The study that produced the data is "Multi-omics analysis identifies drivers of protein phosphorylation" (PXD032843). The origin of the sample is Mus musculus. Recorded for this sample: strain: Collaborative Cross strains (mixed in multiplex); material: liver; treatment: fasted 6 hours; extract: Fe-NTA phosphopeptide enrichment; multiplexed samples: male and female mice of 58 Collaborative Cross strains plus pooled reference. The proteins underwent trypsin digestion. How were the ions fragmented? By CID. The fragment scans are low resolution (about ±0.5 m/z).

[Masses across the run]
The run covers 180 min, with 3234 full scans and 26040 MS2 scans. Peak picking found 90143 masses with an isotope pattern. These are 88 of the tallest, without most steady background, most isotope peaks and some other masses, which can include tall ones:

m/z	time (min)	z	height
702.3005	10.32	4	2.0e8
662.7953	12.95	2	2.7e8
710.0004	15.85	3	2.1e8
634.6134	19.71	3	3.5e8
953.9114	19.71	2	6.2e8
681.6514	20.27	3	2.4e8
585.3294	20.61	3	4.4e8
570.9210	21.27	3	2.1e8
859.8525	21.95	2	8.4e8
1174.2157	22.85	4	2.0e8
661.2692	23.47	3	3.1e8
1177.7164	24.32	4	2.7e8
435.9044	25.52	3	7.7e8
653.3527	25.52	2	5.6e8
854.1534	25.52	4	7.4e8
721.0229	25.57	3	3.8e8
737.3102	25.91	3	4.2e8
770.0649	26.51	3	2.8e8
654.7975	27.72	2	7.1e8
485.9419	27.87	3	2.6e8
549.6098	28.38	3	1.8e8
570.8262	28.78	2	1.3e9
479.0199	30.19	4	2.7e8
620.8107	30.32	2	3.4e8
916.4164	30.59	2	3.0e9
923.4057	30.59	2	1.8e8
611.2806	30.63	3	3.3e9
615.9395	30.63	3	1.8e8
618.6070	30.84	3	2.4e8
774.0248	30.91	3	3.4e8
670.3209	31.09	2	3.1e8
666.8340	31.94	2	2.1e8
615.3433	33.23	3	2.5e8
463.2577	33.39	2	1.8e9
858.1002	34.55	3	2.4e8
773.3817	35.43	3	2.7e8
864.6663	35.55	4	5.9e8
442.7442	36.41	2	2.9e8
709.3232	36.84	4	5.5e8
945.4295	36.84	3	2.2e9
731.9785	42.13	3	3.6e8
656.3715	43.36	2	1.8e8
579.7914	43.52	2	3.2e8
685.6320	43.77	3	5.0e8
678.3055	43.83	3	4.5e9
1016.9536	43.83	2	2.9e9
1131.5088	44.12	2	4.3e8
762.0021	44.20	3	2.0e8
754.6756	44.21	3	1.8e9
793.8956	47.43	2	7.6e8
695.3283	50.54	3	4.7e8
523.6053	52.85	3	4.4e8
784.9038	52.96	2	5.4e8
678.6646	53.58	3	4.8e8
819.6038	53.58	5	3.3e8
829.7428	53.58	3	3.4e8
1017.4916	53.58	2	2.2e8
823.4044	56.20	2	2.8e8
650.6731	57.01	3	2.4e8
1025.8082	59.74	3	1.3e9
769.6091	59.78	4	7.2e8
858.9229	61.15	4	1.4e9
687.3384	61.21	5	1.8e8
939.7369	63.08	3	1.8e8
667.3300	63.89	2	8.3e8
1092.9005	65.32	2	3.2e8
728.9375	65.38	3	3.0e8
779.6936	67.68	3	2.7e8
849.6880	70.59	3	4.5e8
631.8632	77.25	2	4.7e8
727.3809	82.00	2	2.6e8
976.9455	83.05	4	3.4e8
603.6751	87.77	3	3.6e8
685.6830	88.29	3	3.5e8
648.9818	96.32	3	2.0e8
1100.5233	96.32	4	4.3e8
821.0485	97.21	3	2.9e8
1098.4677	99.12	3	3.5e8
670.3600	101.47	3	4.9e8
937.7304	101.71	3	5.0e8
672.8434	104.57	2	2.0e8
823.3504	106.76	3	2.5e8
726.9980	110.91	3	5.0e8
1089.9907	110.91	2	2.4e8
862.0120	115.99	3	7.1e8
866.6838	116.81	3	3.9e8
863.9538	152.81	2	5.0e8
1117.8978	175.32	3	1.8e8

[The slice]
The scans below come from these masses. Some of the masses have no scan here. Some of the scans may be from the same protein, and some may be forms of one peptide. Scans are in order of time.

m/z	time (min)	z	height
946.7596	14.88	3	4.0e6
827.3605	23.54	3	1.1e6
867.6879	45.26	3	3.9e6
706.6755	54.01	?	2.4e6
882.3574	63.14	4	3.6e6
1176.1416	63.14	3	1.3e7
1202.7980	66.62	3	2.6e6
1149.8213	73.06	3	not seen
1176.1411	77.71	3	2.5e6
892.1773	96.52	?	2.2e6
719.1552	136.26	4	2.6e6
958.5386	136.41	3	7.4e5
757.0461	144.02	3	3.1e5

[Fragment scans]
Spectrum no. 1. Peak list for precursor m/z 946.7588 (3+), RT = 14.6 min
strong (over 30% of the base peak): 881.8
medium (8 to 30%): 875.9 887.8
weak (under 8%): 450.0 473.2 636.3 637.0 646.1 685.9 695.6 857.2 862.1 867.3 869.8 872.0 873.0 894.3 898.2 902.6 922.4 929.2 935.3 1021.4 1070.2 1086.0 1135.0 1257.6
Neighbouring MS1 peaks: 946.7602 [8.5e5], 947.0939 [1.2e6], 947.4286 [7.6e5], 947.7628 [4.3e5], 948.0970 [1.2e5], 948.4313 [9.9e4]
Plausible peptides: {"(tmt)-VQS(ph)QEETRSDEEDRAS(ph)EPK(tmt)": "uncertain, 45%", "(tmt)-VQSQEETRS(ph)DEEDRAS(ph)EPK(tmt)": "outside chance, 30%", "(tmt)-VQSQEET(ph)RSDEEDRAS(ph)EPK(tmt)": "outside chance, 15%"}
Protein: Zinc finger CCCH domain-containing protein 18 (Zc3h18, Q0P678)
Assigned peaks (first sequence): b5 (881.8) | b17-H3PO4++ (1135.0) | y2 (473.2)

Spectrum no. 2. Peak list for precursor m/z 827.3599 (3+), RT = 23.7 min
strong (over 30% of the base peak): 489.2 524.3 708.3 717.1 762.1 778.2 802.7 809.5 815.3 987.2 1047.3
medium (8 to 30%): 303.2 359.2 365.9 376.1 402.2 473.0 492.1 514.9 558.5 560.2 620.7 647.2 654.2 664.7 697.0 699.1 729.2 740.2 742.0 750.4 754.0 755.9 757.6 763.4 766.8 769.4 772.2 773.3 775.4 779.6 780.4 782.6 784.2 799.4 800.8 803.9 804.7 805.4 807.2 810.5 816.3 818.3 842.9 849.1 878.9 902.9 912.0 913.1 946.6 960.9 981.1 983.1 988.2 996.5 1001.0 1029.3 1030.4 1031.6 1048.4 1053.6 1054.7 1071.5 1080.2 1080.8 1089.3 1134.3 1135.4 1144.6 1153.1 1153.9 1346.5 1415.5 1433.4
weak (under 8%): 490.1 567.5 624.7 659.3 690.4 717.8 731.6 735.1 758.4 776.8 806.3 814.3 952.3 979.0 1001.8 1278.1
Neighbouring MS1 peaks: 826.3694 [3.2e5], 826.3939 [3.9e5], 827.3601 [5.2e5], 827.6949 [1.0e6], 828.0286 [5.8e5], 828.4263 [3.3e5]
Plausible peptides: {"(tmt)-M(ox)S(ph)PMGTASGSNSPTSDSASVQR": "probable, 85%", "(tmt)-MSPM(ox)GT(ph)ASGSNSPTSDSASVQR": "outside chance, 5%"}
Protein: AN1-type zinc finger protein 5 (Zfand5, O88878)
Assigned peaks (first sequence): b12++ (717.1) | y7 (762.1) | y10 (1047.3) | b18-H2O++ (987.2) | y4 (489.2) | y10++ (524.3) | b12-H2O++ (708.3) | b18++ (996.5) | b20++ (1089.3) | y15++ (740.2) | y8 (849.1) | y6 (647.2) | y10 isotope (1048.4) | y11 or b10-H3PO4 (1134.3) | b11 (1346.5) | y5 (560.2) | y2 (303.2) | b12 (1433.4) | b17++ (960.9) | b4 (772.2) | y10-H2O (1029.3) | y14++ (697.0) | b7-H2O (983.1) | b4-H2O (754.0) | y3 (402.2) | y13-H2O++ (659.3) | y4 isotope (490.1)

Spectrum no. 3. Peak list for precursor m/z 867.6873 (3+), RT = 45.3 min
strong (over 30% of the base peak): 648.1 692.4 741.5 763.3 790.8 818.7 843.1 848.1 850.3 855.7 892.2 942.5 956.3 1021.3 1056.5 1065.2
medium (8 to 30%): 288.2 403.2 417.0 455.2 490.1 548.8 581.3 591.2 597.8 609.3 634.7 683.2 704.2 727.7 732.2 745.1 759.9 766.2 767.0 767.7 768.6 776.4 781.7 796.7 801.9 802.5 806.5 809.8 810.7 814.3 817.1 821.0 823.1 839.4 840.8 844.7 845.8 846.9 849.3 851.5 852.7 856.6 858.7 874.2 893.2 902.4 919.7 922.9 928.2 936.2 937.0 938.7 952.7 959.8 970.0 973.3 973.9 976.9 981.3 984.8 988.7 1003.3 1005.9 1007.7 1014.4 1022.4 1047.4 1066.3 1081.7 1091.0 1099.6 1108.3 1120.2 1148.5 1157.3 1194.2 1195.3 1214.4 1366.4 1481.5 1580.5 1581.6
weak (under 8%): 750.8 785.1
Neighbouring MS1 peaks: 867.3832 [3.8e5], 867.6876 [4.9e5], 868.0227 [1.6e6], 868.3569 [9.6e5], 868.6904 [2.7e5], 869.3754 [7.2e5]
Plausible peptides: {"(tmt)-GPAGS(ph)PC(cam)EEGDDVEEDGTSDLR": "secure, 99%"}
Protein: Zinc finger CCCH domain-containing protein 18 (Zc3h18, Q0P678)
Assigned peaks: b14++ (855.7) | y9 (1021.3) | b12++ or b13-H3PO4++ (741.5) | b13++ (790.8) | y7 (763.3) | y8 (892.2) | b8 (1065.2) | b12-H3PO4++ (692.4) | y6 (648.1) | b18++ (1056.5) | y14++ (768.6) | b16-H3PO4++ (928.2) | b9 (1194.2) | b14-H3PO4++ (806.5) | y9 isotope (1022.4) | y4 (490.1) | b13 (1580.5) | b7 (936.2) | b15++ (919.7) | y2 (288.2) | b3 (455.2) | b20++ (1157.3) | b9 isotope (1195.3) | b11-H3PO4++ (634.7) | b8 isotope (1066.3) | y5 (591.2) | y8-H2O (874.2) | y10 (1120.2) | y3 (403.2) | b13 isotope (1581.6) | y8 isotope (893.2) | y13++ (704.2) | b7 isotope (937.0) | b17++ (1005.9) | b11 (1366.4) | b20-H3PO4++ (1108.3)

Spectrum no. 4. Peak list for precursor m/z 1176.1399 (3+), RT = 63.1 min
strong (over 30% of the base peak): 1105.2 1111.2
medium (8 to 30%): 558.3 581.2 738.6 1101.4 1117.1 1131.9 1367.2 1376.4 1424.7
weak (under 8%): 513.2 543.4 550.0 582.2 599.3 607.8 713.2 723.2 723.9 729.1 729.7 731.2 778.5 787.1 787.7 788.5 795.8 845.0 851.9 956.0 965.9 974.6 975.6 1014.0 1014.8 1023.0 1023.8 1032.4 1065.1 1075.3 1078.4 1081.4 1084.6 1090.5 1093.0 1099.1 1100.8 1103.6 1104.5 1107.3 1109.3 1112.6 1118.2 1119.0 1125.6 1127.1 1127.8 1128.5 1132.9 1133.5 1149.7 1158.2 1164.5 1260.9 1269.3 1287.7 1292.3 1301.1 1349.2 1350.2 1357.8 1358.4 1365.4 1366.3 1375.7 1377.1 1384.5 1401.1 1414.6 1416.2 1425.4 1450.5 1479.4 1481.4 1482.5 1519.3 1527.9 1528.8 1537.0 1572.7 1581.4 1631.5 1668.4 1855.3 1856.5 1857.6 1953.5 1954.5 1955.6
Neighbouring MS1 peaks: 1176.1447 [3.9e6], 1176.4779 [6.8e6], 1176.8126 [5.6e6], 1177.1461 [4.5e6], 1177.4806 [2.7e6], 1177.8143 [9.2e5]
Plausible peptides: {"(tmt)-GPAGS(ph)PC(cam)EEGDDVEEDGTSDLRDEASS(ph)VTR": "uncertain, 40%", "(tmt)-GPAGS(ph)PC(cam)EEGDDVEEDGTSDLRDEAS(ph)SVTR": "outside chance, 35%", "(tmt)-GPAGS(ph)PC(cam)EEGDDVEEDGTSDLRDEASSVT(ph)R": "outside chance, 15%"}
Protein: Zinc finger CCCH domain-containing protein 18 (Zc3h18, Q0P678)
Assigned peaks (first sequence): y14-H3PO4++ (738.6) | b5-H3PO4 or b15-H3PO4+++ (581.2) | y24-H2O++ (1367.2) | y25++ (1424.7) | y24++ (1376.4) | y25-H3PO4++ (1375.7) | b12 (1481.4) | y7-H3PO4 (731.2) | b12 isotope (1482.5) | y15++ (845.0)

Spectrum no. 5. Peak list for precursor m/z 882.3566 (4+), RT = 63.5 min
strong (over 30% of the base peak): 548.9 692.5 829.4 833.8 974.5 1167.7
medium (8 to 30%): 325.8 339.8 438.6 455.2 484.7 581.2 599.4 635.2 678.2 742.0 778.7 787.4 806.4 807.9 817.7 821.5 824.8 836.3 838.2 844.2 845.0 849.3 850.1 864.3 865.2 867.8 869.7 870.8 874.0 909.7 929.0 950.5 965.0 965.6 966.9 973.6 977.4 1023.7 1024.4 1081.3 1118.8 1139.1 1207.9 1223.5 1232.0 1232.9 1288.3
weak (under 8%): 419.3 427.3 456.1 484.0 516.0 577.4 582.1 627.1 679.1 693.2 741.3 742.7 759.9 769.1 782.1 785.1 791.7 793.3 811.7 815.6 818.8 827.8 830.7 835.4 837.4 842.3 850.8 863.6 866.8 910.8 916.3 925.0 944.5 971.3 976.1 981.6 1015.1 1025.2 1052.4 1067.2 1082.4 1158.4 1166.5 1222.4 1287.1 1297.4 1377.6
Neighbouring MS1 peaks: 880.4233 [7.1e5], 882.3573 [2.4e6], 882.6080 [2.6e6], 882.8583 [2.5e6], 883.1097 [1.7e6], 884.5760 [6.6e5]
Plausible peptides: {"(tmt)-GPAGS(ph)PC(cam)EEGDDVEEDGTSDLRDEAS(ph)SVTR": "uncertain, 45%", "(tmt)-GPAGS(ph)PC(cam)EEGDDVEEDGTSDLRDEASS(ph)VTR": "outside chance, 25%", "(tmt)-GPAGS(ph)PC(cam)EEGDDVEEDGTS(ph)DLRDEASSVTR": "outside chance, 10%", "(tmt)-GPAGS(ph)PC(cam)EEGDDVEEDGTSDLRDEASSVT(ph)R": "outside chance, 5%"}
Protein: Zinc finger CCCH domain-containing protein 18 (Zc3h18, Q0P678)
Assigned peaks (first sequence): y7 (829.4) | b9-H3PO4++ (548.9) | b12-H3PO4++ (692.5) | y22++ (1232.0) | b16++ (977.4) | y14++ (787.4) | y16++ (909.7) | y22+++ (821.5) | b15-H3PO4++ (870.8) | b3 (455.2) | y18++ (1023.7) | y17-H3PO4++ (925.0) | a3 (427.3)

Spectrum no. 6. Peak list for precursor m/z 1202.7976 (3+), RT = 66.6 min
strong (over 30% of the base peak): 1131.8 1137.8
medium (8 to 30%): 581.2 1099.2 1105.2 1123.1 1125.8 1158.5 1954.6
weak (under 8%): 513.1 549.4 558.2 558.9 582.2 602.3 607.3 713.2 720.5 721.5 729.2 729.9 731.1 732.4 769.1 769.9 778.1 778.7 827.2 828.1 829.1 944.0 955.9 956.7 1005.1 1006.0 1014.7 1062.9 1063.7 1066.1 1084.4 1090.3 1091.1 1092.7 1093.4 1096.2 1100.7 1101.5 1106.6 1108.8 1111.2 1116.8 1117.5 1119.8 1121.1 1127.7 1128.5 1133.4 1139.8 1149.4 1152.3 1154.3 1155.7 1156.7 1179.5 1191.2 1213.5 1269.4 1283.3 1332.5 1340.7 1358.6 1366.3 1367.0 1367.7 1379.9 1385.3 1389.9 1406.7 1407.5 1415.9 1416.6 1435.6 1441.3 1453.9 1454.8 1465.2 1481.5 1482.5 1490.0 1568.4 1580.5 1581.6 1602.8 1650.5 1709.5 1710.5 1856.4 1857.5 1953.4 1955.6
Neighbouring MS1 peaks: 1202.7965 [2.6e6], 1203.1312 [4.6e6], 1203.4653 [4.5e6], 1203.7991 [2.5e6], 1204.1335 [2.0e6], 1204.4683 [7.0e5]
Plausible peptides: {"(tmt)-GPAGS(ph)PC(cam)EEGDDVEEDGTS(ph)DLRDEASS(ph)VTR": "outside chance, 25%", "(tmt)-GPAGS(ph)PC(cam)EEGDDVEEDGTS(ph)DLRDEAS(ph)SVTR": "outside chance, 20%", "(tmt)-GPAGS(ph)PC(cam)EEGDDVEEDGT(ph)SDLRDEASS(ph)VTR": "outside chance, 15%", "(tmt)-GPAGS(ph)PC(cam)EEGDDVEEDGT(ph)SDLRDEAS(ph)SVTR": "outside chance, 10%"}
Protein: Zinc finger CCCH domain-containing protein 18 (Zc3h18, Q0P678), if the peptide is right
Assigned peaks (first sequence): b5-H3PO4 (581.2) | b12 (1481.5) | y24-H3PO4++ (1367.0) | b5-H3PO4 isotope (582.2) | y9 (1100.7) | y10++ (607.3) | y18++ (1063.7) | b14 (1709.5) | b22-H3PO4++ (1283.3) | b23-H3PO4++ (1340.7) | b14 isotope (1710.5) | y9 isotope (1101.5) | y6-H3PO4 (602.3)

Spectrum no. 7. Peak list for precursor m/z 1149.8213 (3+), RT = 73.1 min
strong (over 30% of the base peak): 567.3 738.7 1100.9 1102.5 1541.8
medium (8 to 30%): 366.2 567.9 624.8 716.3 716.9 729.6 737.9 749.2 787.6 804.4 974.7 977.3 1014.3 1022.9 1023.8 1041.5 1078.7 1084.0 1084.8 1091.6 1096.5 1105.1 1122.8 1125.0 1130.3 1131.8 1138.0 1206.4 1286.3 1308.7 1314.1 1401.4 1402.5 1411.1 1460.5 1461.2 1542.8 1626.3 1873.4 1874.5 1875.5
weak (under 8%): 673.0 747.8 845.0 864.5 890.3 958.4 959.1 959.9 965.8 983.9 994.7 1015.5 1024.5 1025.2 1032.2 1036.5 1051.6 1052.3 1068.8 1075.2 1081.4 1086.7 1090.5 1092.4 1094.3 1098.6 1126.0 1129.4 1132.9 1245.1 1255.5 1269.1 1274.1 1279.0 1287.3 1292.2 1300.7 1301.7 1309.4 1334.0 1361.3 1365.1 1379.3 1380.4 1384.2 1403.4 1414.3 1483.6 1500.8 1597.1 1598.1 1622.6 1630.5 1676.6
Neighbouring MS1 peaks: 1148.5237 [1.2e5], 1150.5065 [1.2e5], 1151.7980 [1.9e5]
Plausible peptides: {"(tmt)-GPAGSPC(cam)EEGDDVEEDGTS(ph)DLRDEASSVTR selected as M+1": "uncertain, 60%", "(tmt)-GPAGSPC(cam)EEGDDVEEDGT(ph)SDLRDEASSVTR selected as M+1": "outside chance, 25%"}
Protein: Zinc finger CCCH domain-containing protein 18 (Zc3h18, Q0P678)
Assigned peaks (first sequence): y10++ (567.3) | y14-H3PO4++ (738.7) | b9-H2O (1096.5) | y18-H2O++ (1014.3) | b16 (1873.4) | y7 (749.2) | b2-H2O (366.2) | b12 (1401.4) | b11 (1286.3) | b12 isotope (1402.5) | y11++ (624.8) | y15++ (845.0) | b23-H3PO4++ (1300.7) | b11 isotope (1287.3) | b24-H3PO4++ (1365.1)

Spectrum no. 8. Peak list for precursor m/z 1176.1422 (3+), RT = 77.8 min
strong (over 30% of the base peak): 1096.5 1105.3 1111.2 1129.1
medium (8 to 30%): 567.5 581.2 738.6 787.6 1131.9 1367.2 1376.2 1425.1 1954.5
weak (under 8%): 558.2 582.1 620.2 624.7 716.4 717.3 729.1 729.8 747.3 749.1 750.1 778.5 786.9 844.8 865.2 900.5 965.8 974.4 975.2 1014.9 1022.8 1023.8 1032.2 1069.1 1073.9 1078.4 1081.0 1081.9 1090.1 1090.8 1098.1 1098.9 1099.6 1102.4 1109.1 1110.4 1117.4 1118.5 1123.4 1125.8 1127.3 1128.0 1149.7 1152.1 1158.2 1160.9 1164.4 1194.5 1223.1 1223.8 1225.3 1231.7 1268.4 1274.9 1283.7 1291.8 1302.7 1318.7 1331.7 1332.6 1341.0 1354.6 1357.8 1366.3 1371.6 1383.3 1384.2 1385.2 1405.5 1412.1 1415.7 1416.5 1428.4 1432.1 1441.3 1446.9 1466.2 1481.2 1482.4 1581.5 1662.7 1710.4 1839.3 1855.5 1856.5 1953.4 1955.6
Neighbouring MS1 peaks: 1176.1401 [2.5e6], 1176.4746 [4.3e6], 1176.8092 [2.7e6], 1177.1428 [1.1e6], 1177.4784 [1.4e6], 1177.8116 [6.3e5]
Plausible peptides: {"(tmt)-GPAGS(ph)PC(cam)EEGDDVEEDGTS(ph)DLRDEASSVTR": "favoured, 70%", "(tmt)-GPAGS(ph)PC(cam)EEGDDVEEDGT(ph)SDLRDEASSVTR": "outside chance, 25%"}
Protein: Zinc finger CCCH domain-containing protein 18 (Zc3h18, Q0P678)
Assigned peaks (first sequence): b9-H3PO4 (1096.5) | y14-H3PO4++ (738.6) | y10++ (567.5) | y24++ (1376.2) | b5-H3PO4 (581.2) | y24-H2O++ (1367.2) | y14++ (787.6) | y19-H3PO4++ (1032.2) | b5-H3PO4 isotope (582.1) | b9 (1194.5) | y12 (1415.7)

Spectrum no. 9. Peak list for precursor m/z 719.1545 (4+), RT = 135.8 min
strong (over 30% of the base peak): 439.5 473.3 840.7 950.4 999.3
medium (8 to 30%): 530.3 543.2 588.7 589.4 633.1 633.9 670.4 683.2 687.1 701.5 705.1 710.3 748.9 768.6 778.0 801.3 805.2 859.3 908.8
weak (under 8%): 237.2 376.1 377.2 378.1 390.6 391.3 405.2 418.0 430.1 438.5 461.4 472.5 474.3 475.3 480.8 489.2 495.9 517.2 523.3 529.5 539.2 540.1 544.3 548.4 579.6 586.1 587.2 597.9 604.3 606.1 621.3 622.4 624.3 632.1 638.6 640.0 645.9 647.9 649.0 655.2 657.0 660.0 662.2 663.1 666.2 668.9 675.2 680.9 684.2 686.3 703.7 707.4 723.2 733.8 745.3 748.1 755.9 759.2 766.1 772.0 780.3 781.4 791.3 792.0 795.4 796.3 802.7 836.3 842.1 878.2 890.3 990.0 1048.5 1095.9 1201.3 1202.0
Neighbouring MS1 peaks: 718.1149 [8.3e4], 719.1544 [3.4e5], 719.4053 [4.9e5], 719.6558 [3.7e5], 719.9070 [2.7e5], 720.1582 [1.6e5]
Plausible peptides: {"(tmt)-VTIPPPSSSVAISNHVT(ph)PPPIPK(tmt)": "secure, 98%"}
Protein: Adaptin ear-binding coat-associated protein 1 (Necap1, Q9CR95)
Assigned peaks: b17-H3PO4++ (950.4) | y6++ (439.5) | b17++ (999.3) | y13++ (840.7) | y2 (473.3) | b16++ (908.8) | y10++ (705.1) | y12++ (805.2) | b3 (543.2) | b15++ or y6-H2O (859.3) | y20+++ (778.0) | b11++ (633.1) | y4 (683.2) | y2 isotope (474.3) | b3 isotope (544.3) | y1 (376.1) | y4 isotope (684.2) | y3 (586.1) | y5 (780.3) | y12-H3PO4++ (755.9)

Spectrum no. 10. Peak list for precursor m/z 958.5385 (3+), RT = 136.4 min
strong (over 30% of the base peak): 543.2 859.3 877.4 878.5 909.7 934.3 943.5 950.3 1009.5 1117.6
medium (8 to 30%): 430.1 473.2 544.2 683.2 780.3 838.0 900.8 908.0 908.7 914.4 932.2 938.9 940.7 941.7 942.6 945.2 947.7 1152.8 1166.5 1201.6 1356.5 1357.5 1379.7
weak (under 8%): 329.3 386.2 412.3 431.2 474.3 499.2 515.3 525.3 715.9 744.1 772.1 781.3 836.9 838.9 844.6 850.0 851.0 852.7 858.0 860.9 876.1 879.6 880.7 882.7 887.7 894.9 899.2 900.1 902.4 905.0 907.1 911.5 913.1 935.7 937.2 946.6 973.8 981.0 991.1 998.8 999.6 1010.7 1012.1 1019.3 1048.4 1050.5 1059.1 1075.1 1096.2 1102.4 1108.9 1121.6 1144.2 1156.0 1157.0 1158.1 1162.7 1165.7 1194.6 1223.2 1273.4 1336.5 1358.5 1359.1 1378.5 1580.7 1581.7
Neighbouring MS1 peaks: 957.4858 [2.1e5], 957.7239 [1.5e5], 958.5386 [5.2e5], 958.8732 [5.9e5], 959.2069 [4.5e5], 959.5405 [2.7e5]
Plausible peptides: {"(tmt)-VTIPPPSSSVAIS(ph)NHVTPPPIPK(tmt)": "uncertain, 40%", "(tmt)-VTIPPPSSSVAISNHVT(ph)PPPIPK(tmt)": "uncertain, 40%", "(tmt)-VTIPPPS(ph)SSVAISNHVTPPPIPK(tmt)": "outside chance, 10%"}
Protein: Adaptin ear-binding coat-associated protein 1 (Necap1, Q9CR95)
Assigned peaks (first sequence): y6 (877.4) | b17-H3PO4++ (950.3) | y19++ (1117.6) | b3 (543.2) | y6-H2O (859.3) | y20++ or a10 (1166.5) | y2 (473.2) | b21++ (1201.6) | b3 isotope (544.2) | y4 (683.2) | b2 (430.1) | y5 (780.3) | y2 isotope (474.3) | b3-H2O (525.3) | b12 (1378.5) | b15-H3PO4++ (850.0) | b1 (329.3) | a3 (515.3) | b10 (1194.6)

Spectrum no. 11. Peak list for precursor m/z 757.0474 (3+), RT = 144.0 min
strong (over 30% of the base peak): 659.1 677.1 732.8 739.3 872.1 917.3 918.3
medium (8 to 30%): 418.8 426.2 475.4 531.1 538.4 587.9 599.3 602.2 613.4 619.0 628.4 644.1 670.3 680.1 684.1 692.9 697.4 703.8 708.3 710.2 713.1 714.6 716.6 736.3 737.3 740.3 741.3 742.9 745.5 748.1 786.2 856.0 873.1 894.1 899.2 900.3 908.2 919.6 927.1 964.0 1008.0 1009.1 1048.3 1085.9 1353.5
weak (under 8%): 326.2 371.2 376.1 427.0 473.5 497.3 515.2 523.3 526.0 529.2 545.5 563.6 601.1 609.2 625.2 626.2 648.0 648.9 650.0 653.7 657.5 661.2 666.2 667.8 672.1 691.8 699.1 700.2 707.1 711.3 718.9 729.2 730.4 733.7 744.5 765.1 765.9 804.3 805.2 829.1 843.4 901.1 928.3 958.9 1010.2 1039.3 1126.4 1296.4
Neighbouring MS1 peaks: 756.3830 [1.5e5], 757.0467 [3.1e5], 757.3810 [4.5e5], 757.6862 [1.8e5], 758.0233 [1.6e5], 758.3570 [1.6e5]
Plausible peptides: {"(tmt)-WLSTSIPEAQWQSS(ph)LAR": "favoured, 75%", "(tmt)-WLSTSIPEAQWQS(ph)SLAR": "outside chance, 25%"}
Protein: Fatty acid synthase (Fasn, P19096)
Assigned peaks (first sequence): y11++ (677.1) | b6 (917.3) | b13++ (872.1) | y7 or y16++ (927.1) | y6 (741.3) | y10++ (628.4) | b5-H2O (786.2) | b16++ (1048.3) | y9 (1126.4) | b5 (804.3) | y4 (526.0) | b2 (529.2) | y5-H3PO4 (515.2)

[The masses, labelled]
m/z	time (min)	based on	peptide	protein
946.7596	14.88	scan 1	(tmt)-VQS(ph)QEETRSDEEDRAS(ph)EPK(tmt) (site uncertain)	Zc3h18
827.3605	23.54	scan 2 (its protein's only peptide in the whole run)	(tmt)-M(ox)S(ph)PMGTASGSNSPTSDSASVQR (site uncertain)	Zfand5 (rests on one peptide)
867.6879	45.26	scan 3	(tmt)-GPAGS(ph)PC(cam)EEGDDVEEDGTSDLR	Zc3h18
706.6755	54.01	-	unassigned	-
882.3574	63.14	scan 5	(tmt)-GPAGS(ph)PC(cam)EEGDDVEEDGTSDLRDEAS(ph)SVTR (site uncertain)	Zc3h18
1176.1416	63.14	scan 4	(tmt)-GPAGS(ph)PC(cam)EEGDDVEEDGTSDLRDEASS(ph)VTR (site uncertain)	Zc3h18
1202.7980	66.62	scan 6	(tmt)-GPAGS(ph)PC(cam)EEGDDVEEDGTS(ph)DLRDEASS(ph)VTR (only a guess)	Zc3h18, if the peptide is right
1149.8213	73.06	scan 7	(tmt)-GPAGSPC(cam)EEGDDVEEDGTS(ph)DLRDEASSVTR selected as M+1 (site uncertain)	Zc3h18
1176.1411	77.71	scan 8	(tmt)-GPAGS(ph)PC(cam)EEGDDVEEDGTS(ph)DLRDEASSVTR (site uncertain)	Zc3h18
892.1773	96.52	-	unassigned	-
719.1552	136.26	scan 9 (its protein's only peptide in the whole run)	(tmt)-VTIPPPSSSVAISNHVT(ph)PPPIPK(tmt)	Necap1 (rests on one peptide)
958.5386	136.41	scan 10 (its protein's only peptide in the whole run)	(tmt)-VTIPPPSSSVAIS(ph)NHVTPPPIPK(tmt) (site uncertain)	Necap1 (rests on one peptide)
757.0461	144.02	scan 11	(tmt)-WLSTSIPEAQWQSS(ph)LAR (site uncertain)	Fasn

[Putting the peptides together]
- Scans 1, 3, 4, 5, 7 and 8: 3 peptides of Zinc finger CCCH domain-containing protein 18 (Zc3h18, Q0P678). These scans cover residues 56-74 and 88-117 of its 948 residues. Scan 6 may belong here too.